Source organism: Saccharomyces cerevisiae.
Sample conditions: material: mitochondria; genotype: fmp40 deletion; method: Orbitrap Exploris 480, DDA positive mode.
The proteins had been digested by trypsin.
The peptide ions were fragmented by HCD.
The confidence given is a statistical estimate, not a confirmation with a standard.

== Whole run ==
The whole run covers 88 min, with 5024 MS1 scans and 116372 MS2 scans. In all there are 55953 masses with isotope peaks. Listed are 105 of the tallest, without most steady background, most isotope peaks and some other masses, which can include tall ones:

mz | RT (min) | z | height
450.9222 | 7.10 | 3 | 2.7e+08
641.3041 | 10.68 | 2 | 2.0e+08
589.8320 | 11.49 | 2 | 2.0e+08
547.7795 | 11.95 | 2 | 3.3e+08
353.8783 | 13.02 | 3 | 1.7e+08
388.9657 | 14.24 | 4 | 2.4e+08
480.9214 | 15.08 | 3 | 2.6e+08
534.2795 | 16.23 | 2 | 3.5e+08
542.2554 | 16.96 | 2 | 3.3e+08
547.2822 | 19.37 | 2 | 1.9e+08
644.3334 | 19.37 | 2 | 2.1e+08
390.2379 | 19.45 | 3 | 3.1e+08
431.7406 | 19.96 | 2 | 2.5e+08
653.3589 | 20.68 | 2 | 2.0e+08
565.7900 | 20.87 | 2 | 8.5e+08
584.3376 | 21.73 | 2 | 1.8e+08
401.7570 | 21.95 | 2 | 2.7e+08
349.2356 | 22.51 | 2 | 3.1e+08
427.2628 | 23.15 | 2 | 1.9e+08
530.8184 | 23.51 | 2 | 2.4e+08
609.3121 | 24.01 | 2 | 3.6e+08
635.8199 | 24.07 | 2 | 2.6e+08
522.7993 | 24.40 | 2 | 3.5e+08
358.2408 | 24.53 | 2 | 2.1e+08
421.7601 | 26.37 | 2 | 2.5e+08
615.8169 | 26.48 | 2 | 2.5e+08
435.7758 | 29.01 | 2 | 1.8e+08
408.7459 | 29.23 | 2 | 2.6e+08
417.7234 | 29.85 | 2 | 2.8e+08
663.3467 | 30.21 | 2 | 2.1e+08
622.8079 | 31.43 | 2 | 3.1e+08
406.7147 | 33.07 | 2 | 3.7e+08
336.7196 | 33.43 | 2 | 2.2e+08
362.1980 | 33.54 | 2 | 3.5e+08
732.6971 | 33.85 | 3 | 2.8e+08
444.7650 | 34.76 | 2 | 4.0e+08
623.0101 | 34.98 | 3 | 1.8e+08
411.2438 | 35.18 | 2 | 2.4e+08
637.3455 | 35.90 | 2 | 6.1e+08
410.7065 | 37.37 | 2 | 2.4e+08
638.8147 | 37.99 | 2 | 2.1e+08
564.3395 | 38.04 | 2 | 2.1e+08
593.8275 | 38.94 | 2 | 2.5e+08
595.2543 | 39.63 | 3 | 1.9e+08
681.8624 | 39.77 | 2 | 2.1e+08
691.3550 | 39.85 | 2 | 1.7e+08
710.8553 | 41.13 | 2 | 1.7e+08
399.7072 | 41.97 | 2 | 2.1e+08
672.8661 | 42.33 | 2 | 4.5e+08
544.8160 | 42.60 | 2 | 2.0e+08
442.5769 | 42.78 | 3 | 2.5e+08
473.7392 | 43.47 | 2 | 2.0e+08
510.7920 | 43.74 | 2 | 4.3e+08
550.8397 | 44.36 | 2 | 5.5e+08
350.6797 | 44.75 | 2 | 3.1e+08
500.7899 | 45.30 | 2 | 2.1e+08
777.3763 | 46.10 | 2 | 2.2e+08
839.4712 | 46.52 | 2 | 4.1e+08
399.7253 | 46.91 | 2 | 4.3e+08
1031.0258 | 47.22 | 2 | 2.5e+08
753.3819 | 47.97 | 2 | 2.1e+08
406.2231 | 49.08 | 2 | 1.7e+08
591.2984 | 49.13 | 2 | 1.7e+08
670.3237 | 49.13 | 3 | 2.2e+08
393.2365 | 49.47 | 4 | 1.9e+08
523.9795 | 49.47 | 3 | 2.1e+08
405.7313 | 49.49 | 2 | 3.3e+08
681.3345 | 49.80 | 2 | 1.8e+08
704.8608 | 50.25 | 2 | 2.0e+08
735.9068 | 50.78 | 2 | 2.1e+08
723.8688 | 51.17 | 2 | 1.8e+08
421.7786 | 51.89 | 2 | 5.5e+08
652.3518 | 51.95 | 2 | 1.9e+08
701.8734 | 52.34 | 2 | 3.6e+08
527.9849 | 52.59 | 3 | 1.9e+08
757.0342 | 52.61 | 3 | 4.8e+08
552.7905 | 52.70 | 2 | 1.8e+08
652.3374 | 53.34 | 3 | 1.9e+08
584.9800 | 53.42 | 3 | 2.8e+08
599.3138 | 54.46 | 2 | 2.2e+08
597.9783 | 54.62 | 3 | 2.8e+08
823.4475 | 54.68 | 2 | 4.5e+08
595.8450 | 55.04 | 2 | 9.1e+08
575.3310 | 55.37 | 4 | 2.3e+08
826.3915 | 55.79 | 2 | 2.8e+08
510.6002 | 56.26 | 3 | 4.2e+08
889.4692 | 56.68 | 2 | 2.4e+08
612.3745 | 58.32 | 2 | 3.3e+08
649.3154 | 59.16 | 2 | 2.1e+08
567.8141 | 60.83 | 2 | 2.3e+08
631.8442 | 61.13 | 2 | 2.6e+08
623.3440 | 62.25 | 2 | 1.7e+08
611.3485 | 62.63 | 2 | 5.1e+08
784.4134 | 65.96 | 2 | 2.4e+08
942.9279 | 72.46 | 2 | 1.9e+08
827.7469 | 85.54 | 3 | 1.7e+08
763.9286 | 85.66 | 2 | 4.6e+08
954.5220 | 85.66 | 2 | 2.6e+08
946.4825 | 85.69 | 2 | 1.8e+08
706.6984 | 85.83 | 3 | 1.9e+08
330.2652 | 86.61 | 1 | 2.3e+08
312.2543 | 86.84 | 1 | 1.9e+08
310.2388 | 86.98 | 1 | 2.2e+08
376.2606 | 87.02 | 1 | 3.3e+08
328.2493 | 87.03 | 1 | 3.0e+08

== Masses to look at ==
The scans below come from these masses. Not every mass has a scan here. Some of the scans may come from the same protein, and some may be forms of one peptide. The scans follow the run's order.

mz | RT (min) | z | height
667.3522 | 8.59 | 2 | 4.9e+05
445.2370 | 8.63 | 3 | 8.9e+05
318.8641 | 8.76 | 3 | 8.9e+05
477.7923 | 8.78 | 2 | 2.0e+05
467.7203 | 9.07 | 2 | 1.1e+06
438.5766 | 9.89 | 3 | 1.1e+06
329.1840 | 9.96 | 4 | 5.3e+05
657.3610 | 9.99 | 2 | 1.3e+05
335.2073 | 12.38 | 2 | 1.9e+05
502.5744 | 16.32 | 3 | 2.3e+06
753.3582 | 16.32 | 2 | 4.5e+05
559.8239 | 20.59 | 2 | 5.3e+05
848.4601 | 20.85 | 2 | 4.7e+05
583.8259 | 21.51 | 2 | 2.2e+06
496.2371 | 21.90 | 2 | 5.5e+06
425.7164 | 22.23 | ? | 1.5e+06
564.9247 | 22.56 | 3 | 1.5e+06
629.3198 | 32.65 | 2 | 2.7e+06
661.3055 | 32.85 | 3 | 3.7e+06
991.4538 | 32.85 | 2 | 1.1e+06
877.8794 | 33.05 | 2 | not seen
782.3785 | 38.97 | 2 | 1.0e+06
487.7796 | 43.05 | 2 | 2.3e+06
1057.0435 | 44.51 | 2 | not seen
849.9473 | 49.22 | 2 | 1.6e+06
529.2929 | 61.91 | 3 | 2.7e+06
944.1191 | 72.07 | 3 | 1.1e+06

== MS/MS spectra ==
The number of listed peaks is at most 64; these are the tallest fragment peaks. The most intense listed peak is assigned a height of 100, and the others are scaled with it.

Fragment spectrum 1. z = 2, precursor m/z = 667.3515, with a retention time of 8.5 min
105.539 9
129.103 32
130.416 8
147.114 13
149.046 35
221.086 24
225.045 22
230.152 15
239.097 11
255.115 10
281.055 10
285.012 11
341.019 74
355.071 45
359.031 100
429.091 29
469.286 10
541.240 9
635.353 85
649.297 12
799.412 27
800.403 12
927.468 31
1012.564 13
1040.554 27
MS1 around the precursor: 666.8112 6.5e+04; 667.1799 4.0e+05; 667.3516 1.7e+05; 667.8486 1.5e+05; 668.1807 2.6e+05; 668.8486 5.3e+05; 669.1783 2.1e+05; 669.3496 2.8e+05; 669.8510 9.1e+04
First choice: RGGVVSQDQLM[Oxidation]K
Confidence: 90%
Other contenders: none in contention
Source protein: Cytochrome oxidase assembly protein SHY1 (SHY1, P53266)
Assignments:
y1-H2O+	129.103
y1+	147.114
y2-CH4SO+	230.152
b5+	469.286
precursor-CH4SO++	635.353
b8+	799.412
b9+	927.468
a10+	1012.564
b10+	1040.554

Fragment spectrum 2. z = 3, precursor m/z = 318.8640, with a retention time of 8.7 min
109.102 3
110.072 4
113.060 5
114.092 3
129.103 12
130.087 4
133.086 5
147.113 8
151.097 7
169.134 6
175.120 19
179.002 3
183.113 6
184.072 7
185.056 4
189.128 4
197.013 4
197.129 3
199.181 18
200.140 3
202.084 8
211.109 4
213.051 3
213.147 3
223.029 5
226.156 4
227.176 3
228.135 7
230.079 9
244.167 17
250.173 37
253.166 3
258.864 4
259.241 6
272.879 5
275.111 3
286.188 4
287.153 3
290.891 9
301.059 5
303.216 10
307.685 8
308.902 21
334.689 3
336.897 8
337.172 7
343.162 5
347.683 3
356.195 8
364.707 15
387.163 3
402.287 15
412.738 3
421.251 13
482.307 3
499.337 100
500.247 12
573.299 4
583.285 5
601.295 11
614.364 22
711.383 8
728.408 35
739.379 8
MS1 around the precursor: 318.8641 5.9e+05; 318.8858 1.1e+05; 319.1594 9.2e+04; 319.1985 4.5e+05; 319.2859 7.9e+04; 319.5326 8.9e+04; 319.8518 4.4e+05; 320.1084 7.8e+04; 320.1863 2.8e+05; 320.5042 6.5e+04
First choice: IINDPVKR
Confidence: 99%
Other contenders: none in contention
Source protein: Ribosome assembly protein RSM22, mitochondrial (RSM22, P36056)
Assignments:
internal PV-CO	169.134
y1+	175.120
internal PV	197.129
a2+	199.181
internal IN-CO	200.140
internal ND-CO	202.084
b2+	227.176
internal IN	228.135
internal ND	230.079
y4++	250.173
y2-NH3+	286.188
y2+	303.216
y5++	307.685
internal IND	343.162
y6-NH3++	356.195
y6++	364.707
y3+	402.287
y7-NH3++	412.738
y7++	421.251
y4-NH3+	482.307
y4+	499.337
y5+	614.364
y6-NH3+	711.383
y6+	728.408

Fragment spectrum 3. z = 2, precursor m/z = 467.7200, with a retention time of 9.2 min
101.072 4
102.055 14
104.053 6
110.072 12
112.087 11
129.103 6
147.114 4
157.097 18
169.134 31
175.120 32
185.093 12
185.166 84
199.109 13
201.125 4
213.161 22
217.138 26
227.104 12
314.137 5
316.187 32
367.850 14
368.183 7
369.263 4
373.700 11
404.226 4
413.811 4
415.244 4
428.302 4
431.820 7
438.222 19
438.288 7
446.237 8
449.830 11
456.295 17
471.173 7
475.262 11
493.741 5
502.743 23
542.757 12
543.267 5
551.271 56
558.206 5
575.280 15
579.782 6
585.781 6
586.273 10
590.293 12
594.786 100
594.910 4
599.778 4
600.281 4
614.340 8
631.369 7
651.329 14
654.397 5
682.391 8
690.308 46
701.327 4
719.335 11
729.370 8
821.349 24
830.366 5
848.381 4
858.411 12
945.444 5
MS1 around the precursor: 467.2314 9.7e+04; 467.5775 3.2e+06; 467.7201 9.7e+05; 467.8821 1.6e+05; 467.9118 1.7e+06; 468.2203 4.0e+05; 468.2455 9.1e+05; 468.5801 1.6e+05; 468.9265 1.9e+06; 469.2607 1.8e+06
First choice: IMDEAAER
Confidence: 99%
Other contenders: none in contention
Source protein: Uncharacterized protein YBR255C-A (YBR255C-A, Q3E776)
Assignments:
imm E	102.055
imm M	104.053
imm R-NH3	112.087
y1+	175.120
a2+	217.138
y4+	446.237
y5+	575.280
y6+	690.308
y7+	821.349
Likely interfering peptide: RVISPEEDAQTR (3+), giving b3+ 369.263, y3+ 404.226, b4+ 456.295, y4+ 475.262, y5+ 590.293, b6+ 682.391, y6+ 719.335, y7+ 848.381

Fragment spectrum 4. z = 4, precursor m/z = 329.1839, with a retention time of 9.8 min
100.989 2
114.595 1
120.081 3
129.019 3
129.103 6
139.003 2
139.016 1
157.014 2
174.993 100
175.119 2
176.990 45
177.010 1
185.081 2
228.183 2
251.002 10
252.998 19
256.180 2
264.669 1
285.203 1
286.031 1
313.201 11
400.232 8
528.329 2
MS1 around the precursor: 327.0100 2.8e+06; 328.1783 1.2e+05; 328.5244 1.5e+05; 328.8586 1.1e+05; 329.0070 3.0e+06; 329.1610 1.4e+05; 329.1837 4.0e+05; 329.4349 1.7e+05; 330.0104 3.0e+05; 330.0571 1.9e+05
First choice: RVGPDNFKPQR
Confidence: 90%
Other contenders: none in contention
Source protein: Ribosome assembly protein RSM22, mitochondrial (RSM22, P36056)
Assignments:
imm F	120.081
y1+	175.119
a2+	228.183
b2+	256.180
y4++	264.669
a3+	285.203
b3+	313.201
y3+	400.232
y4+	528.329

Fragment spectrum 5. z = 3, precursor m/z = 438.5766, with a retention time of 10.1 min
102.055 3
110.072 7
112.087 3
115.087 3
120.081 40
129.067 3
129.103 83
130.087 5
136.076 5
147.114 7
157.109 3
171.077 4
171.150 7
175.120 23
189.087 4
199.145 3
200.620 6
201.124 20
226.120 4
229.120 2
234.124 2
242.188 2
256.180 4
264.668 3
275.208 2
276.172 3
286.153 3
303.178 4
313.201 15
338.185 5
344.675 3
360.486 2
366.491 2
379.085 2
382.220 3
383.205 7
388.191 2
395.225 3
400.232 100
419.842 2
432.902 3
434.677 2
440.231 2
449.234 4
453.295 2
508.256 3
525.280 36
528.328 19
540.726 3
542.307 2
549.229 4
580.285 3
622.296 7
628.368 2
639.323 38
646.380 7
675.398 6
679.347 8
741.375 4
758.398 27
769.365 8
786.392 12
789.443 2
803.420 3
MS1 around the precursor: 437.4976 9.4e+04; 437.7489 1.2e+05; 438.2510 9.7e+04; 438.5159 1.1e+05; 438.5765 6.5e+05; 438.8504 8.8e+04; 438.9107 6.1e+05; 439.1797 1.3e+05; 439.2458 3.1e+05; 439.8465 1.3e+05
Same neutral mass as scan 4, at another charge and at about the same time. The peaks in common include scan 4's b2+, b3+, y1+, y3+, y4+ and y4++.
First choice: RVGPDNFKPQR
Confidence: 99%
Other contenders: none in contention
Source protein: Ribosome assembly protein RSM22, mitochondrial (RSM22, P36056)
Assignments:
imm R-NH3	112.087
imm F	120.081
y1-H2O+	157.109
y1+	175.120
y3++	200.620
internal PQ	226.120
b2+	256.180
y4++	264.668
internal FK	276.172
y2-NH3+	286.153
y2+	303.178
b3+	313.201
y3-H2O+	382.220
y3-NH3+	383.205
y6++	395.225
y3+	400.232
precursor-NH3+++	432.902
b8-NH3++	449.234
b5-NH3+	508.256
b5+	525.280
y4+	528.328
b6-NH3+	622.296
b6+	639.323
y5+	675.398
a7+	758.398
b7-NH3+	769.365
b7+	786.392
y6+	789.443

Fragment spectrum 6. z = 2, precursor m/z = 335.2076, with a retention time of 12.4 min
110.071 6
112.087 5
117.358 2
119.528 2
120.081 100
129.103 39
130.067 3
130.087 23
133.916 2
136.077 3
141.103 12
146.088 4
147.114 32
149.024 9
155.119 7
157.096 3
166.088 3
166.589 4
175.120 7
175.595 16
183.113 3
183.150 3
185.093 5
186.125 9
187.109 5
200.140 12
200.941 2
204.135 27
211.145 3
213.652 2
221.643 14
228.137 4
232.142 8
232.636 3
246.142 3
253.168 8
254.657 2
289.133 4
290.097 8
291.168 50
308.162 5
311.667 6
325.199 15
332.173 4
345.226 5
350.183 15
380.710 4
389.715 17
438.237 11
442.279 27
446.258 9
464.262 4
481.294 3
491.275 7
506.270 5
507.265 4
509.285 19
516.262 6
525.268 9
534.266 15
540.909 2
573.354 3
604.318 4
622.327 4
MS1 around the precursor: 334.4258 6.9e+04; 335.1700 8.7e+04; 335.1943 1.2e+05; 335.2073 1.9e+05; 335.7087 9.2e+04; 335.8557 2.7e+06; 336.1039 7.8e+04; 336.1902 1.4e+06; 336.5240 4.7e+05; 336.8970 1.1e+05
First choice: AGVPIGR
Confidence: 90%
Other contenders: none in contention
Source protein: Cytochrome oxidase assembly protein SHY1 (SHY1, P53266)
Assignments:
imm R-NH3	112.087
y1+	175.120
a3+	200.140
y4++	221.643
b3+	228.137
y2+	232.142
y3+	345.226
y4+	442.279
Likely interfering peptide: NIRPSFSGK (3+), giving y1+ 147.114, y2+ 204.135, y3+ 291.168, y4+ 438.237, b4+ 481.294, y5+ 525.268, y6+ 622.327

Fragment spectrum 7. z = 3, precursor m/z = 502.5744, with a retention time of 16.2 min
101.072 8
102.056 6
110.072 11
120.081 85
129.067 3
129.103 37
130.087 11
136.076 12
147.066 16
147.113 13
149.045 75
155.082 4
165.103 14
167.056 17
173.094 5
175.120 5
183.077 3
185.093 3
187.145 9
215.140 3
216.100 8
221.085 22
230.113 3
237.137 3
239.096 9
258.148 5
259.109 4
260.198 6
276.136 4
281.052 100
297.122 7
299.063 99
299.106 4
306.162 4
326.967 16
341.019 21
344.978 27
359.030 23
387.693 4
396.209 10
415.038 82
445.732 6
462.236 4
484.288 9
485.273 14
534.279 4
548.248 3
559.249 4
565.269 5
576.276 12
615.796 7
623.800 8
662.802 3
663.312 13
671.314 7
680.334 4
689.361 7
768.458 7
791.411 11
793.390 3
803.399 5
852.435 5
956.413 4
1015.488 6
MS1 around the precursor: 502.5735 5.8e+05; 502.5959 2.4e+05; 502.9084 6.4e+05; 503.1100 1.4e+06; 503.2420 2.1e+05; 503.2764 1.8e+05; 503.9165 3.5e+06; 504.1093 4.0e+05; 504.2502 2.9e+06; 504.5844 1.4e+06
First choice: FQTNYYREEQK
Confidence: 99%
Other contenders: none in contention
Source protein: Uncharacterized protein YBR255C-A (YBR255C-A, Q3E776)
Assignments:
imm Q	101.072
imm E	102.056
imm F	120.081
y1-H2O+	129.103
y1-NH3+	130.087
imm Y	136.076
y1+	147.113
y2-NH3+	258.148
b2-NH3+	259.109
b2+	276.136
y8++	565.269
y9++	615.796
y10-NH3++	671.314
y5+	689.361
y6+	852.435
y7+	1015.488

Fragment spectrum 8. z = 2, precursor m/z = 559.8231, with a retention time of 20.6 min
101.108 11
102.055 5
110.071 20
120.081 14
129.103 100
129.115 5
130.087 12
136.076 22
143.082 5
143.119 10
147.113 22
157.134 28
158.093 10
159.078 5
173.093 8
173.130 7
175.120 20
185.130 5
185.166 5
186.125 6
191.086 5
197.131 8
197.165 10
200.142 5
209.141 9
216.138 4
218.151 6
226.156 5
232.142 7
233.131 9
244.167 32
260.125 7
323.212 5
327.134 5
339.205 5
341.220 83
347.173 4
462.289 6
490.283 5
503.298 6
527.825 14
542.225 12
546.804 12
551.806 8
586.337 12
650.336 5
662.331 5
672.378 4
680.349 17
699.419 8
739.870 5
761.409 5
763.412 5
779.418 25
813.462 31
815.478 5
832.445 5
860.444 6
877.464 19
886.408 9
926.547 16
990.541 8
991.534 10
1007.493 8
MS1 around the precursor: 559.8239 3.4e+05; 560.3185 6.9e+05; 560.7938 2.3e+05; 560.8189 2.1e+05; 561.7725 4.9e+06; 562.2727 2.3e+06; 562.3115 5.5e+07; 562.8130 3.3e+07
First choice: unknown

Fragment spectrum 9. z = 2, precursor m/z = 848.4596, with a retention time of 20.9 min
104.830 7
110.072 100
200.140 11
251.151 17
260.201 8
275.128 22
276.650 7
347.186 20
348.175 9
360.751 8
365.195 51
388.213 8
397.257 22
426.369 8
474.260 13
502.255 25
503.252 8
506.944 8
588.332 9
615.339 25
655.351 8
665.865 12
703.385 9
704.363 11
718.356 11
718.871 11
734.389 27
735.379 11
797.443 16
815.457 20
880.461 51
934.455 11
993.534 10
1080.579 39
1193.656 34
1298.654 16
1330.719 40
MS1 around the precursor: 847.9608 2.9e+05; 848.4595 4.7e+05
First choice: NLHHLSLPQEEHLK picked at isotope +1
Confidence: 99%
Other contenders: none in contention
Source protein: Cytochrome oxidase assembly protein SHY1 (SHY1, P53266)
Assignments:
imm H	110.072
a2+	200.140
internal LH	251.151
y2+	260.201
internal HH	275.128
b3-H2O+	347.186
b3+	365.195
internal LHH	388.213
y3+	397.257
a4+	474.260
b4+	502.255
y10-H2O++	588.332
b5+	615.339
y5+	655.351
y11++	665.865
b12++	718.356
y12++	734.389
b7-H2O+	797.443
b7+	815.457
y7+	880.461
y8+	993.534
y9+	1080.579
y10+	1193.656
b11+	1298.654
y11+	1330.719

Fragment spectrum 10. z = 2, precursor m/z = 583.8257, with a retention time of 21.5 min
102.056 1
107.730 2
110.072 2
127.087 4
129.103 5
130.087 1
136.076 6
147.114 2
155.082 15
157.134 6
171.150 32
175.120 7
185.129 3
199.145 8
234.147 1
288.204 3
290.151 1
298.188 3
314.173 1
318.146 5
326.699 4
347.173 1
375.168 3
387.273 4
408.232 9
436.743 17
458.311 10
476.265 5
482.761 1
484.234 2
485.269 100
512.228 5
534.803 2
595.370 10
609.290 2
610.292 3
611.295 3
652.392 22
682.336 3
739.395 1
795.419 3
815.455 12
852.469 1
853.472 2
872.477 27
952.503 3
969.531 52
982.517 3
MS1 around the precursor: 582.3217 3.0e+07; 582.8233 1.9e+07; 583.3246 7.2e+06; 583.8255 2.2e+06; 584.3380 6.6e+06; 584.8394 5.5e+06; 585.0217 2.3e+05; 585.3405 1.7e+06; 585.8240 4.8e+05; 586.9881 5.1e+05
First choice: TLTLSDFTLR
Confidence: 90%
Other contenders: none in contention
Source protein: ASTRA-associated protein 1 (ASA1, Q06822)
Assignments:
y1+	175.120
y2+	288.204
y8+	952.503

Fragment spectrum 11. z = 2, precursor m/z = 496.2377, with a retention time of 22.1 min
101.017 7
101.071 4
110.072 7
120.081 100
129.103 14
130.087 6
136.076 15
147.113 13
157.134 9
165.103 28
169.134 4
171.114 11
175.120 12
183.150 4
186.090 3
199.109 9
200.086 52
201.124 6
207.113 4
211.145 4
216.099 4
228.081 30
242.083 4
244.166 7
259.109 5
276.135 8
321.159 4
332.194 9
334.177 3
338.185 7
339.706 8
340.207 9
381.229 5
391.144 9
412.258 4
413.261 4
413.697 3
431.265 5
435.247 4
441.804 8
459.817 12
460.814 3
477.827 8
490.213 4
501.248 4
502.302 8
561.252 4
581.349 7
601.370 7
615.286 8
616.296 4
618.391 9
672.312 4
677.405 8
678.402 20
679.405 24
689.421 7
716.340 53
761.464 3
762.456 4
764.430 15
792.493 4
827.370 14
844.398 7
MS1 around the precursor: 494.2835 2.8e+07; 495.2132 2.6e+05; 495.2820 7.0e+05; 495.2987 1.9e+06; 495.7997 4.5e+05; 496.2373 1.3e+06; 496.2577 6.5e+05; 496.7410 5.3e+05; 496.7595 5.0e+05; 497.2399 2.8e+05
Relative to scan 7, the neutral mass is about 514.24 Da lighter. Shared peaks include scan 7's b2+. Shifted by that mass: scan 7's y5+ to 175.120 (y1+ here), y6+ to 338.185 (y2+ here), y7+ to 501.248 (y3+ here).
First choice: FQTNYYR
Confidence: 99%
Other contenders: none in contention
Source protein: Uncharacterized protein YBR255C-A (YBR255C-A, Q3E776)
Assignments:
imm Q	101.071
imm F	120.081
imm Y	136.076
y1+	175.120
b2-NH3+	259.109
b2+	276.135
y2-NH3+	321.159
y2+	338.185
y6-H2O++	413.697
y3+	501.248
y4+	615.286
y5+	716.340
y6-NH3+	827.370
y6+	844.398

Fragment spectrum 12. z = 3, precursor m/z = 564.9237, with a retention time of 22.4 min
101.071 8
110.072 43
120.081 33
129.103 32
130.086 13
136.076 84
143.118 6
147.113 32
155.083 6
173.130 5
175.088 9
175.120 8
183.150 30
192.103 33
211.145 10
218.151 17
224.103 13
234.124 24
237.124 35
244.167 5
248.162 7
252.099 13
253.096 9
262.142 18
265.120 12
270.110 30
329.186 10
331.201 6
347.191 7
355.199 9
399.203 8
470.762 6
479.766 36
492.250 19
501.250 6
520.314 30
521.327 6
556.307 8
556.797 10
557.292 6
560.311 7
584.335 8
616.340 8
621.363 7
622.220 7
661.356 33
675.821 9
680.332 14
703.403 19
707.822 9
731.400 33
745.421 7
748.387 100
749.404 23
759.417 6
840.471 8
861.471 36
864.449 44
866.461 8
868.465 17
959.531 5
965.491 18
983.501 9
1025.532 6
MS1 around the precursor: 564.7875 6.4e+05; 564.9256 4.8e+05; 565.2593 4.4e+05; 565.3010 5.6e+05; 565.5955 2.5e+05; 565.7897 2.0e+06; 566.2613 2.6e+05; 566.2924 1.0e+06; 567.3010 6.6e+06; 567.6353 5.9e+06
First choice: NFQEDEHIGEVM[Oxidation]TK
Confidence: 60%
Other contenders: none in contention
Source protein: Ribosome assembly protein RSM22, mitochondrial (RSM22, P36056), if the peptide is right
Assignments:
imm Q	101.071
imm H	110.072
imm F	120.081
y1-H2O+	129.103
y1-NH3+	130.086
y1+	147.113
a2+	234.124
y2+	248.162
y6+	680.332
y12-NH3++	707.822
Likely interfering peptide: DGPLSTNVEAK (2+), giving y2+ 218.151, b3+ 270.110, y3+ 347.191, y6+ 661.356, y7+ 748.387, y8+ 861.471

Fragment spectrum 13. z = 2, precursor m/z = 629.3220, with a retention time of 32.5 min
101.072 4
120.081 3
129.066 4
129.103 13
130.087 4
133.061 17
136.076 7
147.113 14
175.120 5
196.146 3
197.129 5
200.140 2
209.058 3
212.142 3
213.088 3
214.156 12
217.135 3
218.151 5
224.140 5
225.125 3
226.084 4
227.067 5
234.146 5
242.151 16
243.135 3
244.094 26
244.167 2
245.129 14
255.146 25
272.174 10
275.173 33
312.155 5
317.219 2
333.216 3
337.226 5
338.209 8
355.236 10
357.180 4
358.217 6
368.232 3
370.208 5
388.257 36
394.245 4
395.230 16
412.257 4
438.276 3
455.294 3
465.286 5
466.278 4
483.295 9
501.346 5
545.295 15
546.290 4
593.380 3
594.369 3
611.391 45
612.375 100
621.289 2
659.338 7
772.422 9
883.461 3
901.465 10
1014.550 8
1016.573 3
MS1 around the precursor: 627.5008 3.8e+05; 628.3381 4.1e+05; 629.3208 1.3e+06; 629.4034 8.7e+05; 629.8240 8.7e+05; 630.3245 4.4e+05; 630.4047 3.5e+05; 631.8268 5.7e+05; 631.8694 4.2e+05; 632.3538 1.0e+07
First choice: DQLELNPDVSK
Confidence: 99%
Other contenders: none in contention
Source protein: Ribosome assembly protein RSM22, mitochondrial (RSM22, P36056)
Assignments:
imm Q	101.072
y1-H2O+	129.103
y1-NH3+	130.087
y1+	147.113
b2-H2O+	226.084
b2-NH3+	227.067
y2+	234.146
b2+	244.094
y3+	333.216
b3+	357.180
y5+	545.295
y6+	659.338
y7+	772.422
y8-H2O+	883.461
y8+	901.465
y9+	1014.550

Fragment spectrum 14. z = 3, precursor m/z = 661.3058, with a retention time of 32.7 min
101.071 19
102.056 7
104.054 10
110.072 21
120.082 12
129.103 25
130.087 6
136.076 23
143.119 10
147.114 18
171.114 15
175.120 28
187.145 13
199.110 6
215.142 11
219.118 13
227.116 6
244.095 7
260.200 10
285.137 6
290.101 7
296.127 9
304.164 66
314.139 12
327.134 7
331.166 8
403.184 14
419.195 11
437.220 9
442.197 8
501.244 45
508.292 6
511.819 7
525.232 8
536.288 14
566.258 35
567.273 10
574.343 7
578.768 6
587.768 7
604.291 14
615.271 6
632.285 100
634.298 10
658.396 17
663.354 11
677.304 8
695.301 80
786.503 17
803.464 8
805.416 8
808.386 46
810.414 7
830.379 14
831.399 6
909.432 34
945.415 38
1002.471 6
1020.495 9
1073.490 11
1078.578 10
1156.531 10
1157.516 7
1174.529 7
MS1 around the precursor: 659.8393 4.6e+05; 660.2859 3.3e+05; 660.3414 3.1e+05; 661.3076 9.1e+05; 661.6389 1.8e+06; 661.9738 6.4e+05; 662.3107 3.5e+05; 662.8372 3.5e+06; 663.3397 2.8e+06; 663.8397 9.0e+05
First choice: SRQEMPTDQTIEFDER
Confidence: 99%
Other contenders: none in contention
Source protein: Cytochrome oxidase assembly protein SHY1 (SHY1, P53266)
Assignments:
imm Q	101.071
imm E	102.056
imm M	104.054
imm F	120.082
internal PT-CO	171.114
y1+	175.120
internal TI-CO	187.145
internal PT	199.110
internal TI	215.142
b2-NH3+	227.116
internal DQ	244.095
y2+	304.164
y3+	419.195
internal PTDQ	442.197
b4+	501.244
y4+	566.258
b10++	587.768
a5+	604.291
b5+	632.285
y5+	695.301
y6+	808.386
b7+	830.379
y7+	909.432
b8+	945.415
b10+	1174.529

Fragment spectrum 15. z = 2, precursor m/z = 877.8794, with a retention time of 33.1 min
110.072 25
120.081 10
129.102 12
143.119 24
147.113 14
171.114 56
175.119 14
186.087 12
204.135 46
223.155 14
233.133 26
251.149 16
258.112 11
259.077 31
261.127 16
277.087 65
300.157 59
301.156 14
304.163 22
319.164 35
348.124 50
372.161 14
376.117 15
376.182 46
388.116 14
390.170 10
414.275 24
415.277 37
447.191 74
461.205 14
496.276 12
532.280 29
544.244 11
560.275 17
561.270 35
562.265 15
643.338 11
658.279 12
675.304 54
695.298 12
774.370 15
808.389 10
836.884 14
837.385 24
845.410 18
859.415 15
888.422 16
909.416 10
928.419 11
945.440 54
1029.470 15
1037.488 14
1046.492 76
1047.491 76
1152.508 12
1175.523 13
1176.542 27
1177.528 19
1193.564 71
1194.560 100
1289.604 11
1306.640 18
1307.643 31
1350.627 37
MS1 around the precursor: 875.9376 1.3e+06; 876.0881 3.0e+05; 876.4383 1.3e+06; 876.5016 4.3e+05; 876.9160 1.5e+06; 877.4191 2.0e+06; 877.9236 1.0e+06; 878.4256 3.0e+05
Compared with scan 14, this peptide measures about 227.15 Da lighter. Recurring here: scan 14's y1+, y2+, y5+, y6+ and y7+.
First choice: QEM[Oxidation]PTDQTIEFDER
Confidence: 90%
Other contenders: none in contention
Source protein: Cytochrome oxidase assembly protein SHY1 (SHY1, P53266)
Assignments:
imm F	120.081
y1+	175.119
b2+	258.112
y2+	304.163
b3-NH3+	388.116
y5+	695.298
y6+	808.389
y7+	909.416
y8+	1037.488
y9+	1152.508
y11+	1350.627

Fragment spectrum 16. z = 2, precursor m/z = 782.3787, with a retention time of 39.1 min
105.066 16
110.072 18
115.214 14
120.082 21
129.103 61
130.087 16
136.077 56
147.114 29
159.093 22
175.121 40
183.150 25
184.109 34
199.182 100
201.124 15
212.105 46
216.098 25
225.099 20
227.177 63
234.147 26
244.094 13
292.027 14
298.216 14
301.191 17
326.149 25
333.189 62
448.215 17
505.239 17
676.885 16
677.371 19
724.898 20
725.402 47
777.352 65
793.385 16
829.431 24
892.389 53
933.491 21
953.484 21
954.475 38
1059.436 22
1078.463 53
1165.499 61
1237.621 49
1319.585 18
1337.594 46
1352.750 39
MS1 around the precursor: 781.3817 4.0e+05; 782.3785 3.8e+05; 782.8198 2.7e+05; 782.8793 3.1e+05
First choice: LLATSWDGSQGN[Deamidated]ASR
Confidence: 98%
Other contenders: none in contention
Source protein: Ribosome assembly protein RSM22, mitochondrial (RSM22, P36056)
Assignments:
imm W	159.093
y1+	175.121
a2+	199.182
internal SQ	216.098
b2+	227.177
internal GN[Deamidated]A	244.094
b3+	298.216
y3+	333.189
y4+	448.215
y5+	505.239
y8+	777.352
y9+	892.389
y10+	1078.463
y11+	1165.499
y13-H2O+	1319.585
y13+	1337.594

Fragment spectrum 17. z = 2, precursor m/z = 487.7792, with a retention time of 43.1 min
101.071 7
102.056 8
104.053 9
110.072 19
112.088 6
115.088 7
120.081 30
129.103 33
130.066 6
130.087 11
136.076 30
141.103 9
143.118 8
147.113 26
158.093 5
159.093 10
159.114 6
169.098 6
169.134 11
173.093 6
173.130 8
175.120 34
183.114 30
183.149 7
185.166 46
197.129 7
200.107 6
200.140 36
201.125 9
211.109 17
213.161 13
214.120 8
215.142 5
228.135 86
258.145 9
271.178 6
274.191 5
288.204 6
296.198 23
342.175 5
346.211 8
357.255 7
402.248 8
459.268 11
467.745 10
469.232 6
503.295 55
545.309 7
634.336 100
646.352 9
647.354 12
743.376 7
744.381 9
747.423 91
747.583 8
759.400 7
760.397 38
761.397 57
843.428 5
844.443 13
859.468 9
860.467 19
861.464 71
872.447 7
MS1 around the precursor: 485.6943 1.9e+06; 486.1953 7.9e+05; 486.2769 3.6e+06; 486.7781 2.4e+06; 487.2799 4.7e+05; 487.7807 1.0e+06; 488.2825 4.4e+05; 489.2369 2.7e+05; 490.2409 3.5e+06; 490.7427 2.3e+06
First choice: INIMTNLR
Confidence: 99%
Other contenders: none in contention
Source protein: Ribosome assembly protein RSM22, mitochondrial (RSM22, P36056)
Assignments:
imm M	104.053
imm R-NH3	112.088
y1-NH3+	158.093
y1+	175.120
a2+	200.140
b2-NH3+	211.109
b2+	228.135
y2-NH3+	271.178
y2+	288.204
y3+	402.248
y4+	503.295
y5+	634.336
y6+	747.423
y7-NH3+	844.443
y7+	861.464

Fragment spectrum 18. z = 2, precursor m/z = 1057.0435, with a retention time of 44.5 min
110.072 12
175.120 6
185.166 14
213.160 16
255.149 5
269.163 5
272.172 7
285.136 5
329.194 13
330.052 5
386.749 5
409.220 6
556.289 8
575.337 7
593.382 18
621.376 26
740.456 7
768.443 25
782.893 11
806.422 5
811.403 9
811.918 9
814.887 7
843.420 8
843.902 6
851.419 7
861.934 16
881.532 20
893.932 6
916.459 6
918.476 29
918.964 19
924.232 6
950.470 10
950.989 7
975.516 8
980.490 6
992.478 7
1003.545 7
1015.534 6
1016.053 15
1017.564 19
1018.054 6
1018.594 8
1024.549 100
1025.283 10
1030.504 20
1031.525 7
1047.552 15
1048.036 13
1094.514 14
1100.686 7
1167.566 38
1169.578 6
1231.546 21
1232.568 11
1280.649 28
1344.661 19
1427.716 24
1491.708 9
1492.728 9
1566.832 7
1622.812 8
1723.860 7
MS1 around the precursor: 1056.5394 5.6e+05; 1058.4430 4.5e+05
First choice: VILTGHFLHNEEM[Oxidation]FVGPR picked at isotope +1
Confidence: 99%
Other contenders: none in contention
Source protein: Cytochrome oxidase assembly protein SHY1 (SHY1, P53266)
Assignments:
imm H	110.072
y1+	175.120
a2+	185.166
b2+	213.160
y2-NH3+	255.149
y2+	272.172
y3+	329.194
internal LTGH	409.220
y5+	575.337
a6+	593.382
b6+	621.376
b7+	768.443
y13-CH4SO++	782.893
y13++	814.887
y7+	851.419
b8+	881.532
y15++	893.932
y8-CH4SO+	916.459
y16++	950.470
b9+	1018.594
precursor-CH4SO++	1024.549
y9-CH4SO+	1030.504
precursor-H2O++	1047.552
precursor-NH3++	1048.036
y9+	1094.514
y10-CH4SO+	1167.566
y10+	1231.546
y11-CH4SO+	1280.649
y11+	1344.661
y12-CH4SO+	1427.716
y12+	1491.708

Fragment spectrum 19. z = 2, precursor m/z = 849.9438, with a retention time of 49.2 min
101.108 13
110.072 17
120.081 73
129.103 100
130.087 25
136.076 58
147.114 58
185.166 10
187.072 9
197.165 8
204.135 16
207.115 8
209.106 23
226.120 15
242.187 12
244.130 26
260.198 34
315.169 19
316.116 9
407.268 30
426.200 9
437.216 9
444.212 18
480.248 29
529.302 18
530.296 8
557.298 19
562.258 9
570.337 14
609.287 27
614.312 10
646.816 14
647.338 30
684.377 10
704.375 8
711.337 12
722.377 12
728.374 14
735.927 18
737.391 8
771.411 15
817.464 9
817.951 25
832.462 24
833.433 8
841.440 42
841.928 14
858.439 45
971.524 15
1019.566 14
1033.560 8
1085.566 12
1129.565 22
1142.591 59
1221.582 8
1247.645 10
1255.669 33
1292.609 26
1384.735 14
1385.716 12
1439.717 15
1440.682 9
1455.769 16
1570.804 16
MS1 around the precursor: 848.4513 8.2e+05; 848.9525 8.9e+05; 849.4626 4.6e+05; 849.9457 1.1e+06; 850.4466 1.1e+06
First choice: KDAELGNISSNYFLK
Confidence: 99%
Other contenders: none in contention
Source protein: Ribosome assembly protein RSM22, mitochondrial (RSM22, P36056)
Assignments:
a1+	101.108
imm F	120.081
y1-H2O+	129.103
y1-NH3+	130.087
imm Y	136.076
y1+	147.114
internal DA	187.072
b2-H2O+	226.120
y2-H2O+	242.187
b2+	244.130
y2+	260.198
b3+	315.169
internal DAE	316.116
y3+	407.268
b4-H2O+	426.200
b4+	444.212
a5+	529.302
b5+	557.298
y4+	570.337
b6+	614.312
b12++	646.816
y5+	684.377
b7-NH3+	711.337
y13++	728.374
y6+	771.411
b8+	841.440
y7+	858.439
y8+	971.524
y9+	1085.566
b11+	1129.565
y10+	1142.591
y11+	1255.669
b12+	1292.609
y12+	1384.735
b13+	1439.717
y13+	1455.769
y14+	1570.804

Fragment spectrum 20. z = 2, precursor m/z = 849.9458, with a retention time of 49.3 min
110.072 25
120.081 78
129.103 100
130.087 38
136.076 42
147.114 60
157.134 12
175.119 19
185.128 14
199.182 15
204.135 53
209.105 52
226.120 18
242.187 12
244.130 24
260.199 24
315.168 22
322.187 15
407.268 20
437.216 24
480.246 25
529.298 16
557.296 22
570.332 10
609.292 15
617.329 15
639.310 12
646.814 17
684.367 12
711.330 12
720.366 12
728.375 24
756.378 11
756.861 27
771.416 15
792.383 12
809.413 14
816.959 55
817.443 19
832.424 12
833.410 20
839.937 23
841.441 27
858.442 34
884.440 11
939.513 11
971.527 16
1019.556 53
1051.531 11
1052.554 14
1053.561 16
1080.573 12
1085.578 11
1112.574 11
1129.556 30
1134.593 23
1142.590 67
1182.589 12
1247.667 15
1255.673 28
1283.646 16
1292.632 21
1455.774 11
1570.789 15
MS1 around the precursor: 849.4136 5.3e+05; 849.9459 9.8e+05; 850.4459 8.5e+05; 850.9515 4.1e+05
Same precursor as scan 19 and at about the same time. The peaks in common include scan 19's y6+, y7+, y8+, y9+, y10+, y11+, y13++ and y14+.
First choice: KDAELGNISSNYFLK
Confidence: 99%
Other contenders: none in contention
Source protein: Ribosome assembly protein RSM22, mitochondrial (RSM22, P36056)
Assignments:
imm F	120.081
y1-H2O+	129.103
y1-NH3+	130.087
imm Y	136.076
y1+	147.114
b2-H2O+	226.120
y2-H2O+	242.187
b2+	244.130
y2+	260.199
b3+	315.168
y3+	407.268
a5+	529.298
b5+	557.296
y4+	570.332
b12++	646.814
b7-NH3+	711.330
y13++	728.375
y6+	771.416
b8+	841.441
y7+	858.442
y8+	971.527
y9+	1085.578
b11+	1129.556
y10+	1142.590
y11+	1255.673
b12+	1292.632
y14+	1570.789

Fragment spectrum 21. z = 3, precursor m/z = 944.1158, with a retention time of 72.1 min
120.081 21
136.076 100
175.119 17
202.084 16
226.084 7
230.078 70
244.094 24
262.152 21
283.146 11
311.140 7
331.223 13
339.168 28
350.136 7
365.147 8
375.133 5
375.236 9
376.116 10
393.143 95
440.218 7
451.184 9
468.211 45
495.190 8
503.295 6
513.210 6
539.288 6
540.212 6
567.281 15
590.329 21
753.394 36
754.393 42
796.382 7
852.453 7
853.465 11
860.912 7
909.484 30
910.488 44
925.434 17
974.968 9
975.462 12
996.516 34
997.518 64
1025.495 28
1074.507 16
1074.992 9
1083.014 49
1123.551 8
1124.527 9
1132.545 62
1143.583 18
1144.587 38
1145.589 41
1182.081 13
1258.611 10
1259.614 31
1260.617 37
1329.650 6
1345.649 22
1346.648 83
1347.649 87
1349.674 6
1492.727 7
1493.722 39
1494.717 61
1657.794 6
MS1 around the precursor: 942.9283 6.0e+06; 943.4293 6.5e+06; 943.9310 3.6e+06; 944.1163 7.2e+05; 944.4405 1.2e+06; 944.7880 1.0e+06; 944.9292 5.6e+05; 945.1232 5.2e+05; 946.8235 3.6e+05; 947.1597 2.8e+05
First choice: [Gln->pyro-Glu]-QLNEVVDTVEENVSTEKEQETDRR
Confidence: 90%
Other contenders: none in contention
Source protein: Ribosome assembly protein RSM22, mitochondrial (RSM22, P36056)
Assignments:
y1+	175.119
y2+	331.223
b3+	339.168
a4+	440.218
b4-NH3+	451.184
b4+	468.211
a5+	539.288
b5+	567.281
y13++	796.382
y14++	860.912
y15++	925.434
y16++	974.968
y16++ isotope	975.462
y17++	1025.495
y18-NH3++	1074.507
y18++	1083.014
y19++	1132.545
y20++	1182.081

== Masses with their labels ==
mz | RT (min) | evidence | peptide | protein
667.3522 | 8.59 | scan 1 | RGGVVSQDQLM[Oxidation]K | SHY1
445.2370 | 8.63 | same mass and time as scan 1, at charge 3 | RGGVVSQDQLM[Oxidation]K | SHY1
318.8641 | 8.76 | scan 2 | IINDPVKR | RSM22
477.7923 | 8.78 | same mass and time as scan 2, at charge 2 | IINDPVKR | RSM22
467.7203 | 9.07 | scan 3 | IMDEAAER | YBR255C-A
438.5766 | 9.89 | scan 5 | RVGPDNFKPQR | RSM22
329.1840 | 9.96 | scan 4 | RVGPDNFKPQR | RSM22
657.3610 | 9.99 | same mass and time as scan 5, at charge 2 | RVGPDNFKPQR | RSM22
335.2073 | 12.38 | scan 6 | AGVPIGR | SHY1
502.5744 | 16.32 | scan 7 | FQTNYYREEQK | YBR255C-A
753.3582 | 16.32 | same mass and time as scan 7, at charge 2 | FQTNYYREEQK | YBR255C-A
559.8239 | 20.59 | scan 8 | no label | -
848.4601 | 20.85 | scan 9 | NLHHLSLPQEEHLK picked at isotope +1 | SHY1
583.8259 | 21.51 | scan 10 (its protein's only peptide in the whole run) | TLTLSDFTLR | ASA1 (rests on one peptide)
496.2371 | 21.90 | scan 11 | FQTNYYR | YBR255C-A
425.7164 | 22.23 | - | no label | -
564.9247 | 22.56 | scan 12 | NFQEDEHIGEVM[Oxidation]TK (uncertain) | RSM22, if the peptide is right
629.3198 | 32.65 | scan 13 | DQLELNPDVSK | RSM22
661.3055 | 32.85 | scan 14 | SRQEMPTDQTIEFDER | SHY1
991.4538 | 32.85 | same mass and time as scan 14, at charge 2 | SRQEMPTDQTIEFDER | SHY1
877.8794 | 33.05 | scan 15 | QEM[Oxidation]PTDQTIEFDER | SHY1
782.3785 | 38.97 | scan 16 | LLATSWDGSQGN[Deamidated]ASR | RSM22
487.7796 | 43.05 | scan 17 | INIMTNLR | RSM22
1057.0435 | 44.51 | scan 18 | VILTGHFLHNEEM[Oxidation]FVGPR picked at isotope +1 | SHY1
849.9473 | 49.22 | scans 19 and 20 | KDAELGNISSNYFLK | RSM22
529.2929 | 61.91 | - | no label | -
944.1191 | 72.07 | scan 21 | [Gln->pyro-Glu]-QLNEVVDTVEENVSTEKEQETDRR | RSM22

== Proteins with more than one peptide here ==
- Scans 1, 6, 9, 14, 15 and 18: 6 peptides of Cytochrome oxidase assembly protein SHY1 (SHY1, P53266). These scans cover residues 133-150, 191-204, 305-320, 325-331 and 368-379 of its 389 residues.
- Scans 2, 4, 5, 13, 16, 17, 19, 20 and 21: 7 peptides of Ribosome assembly protein RSM22, mitochondrial (RSM22, P36056). These scans cover residues 76-86, 153-163, 212-235, 253-260, 354-368, 420-434 and 497-504 of its 628 residues. Scan 12 may belong here too.
- Scans 3, 7 and 11: 3 peptides of Uncharacterized protein YBR255C-A (YBR255C-A, Q3E776). These scans cover residues 82-92 and 97-104 of its 120 residues.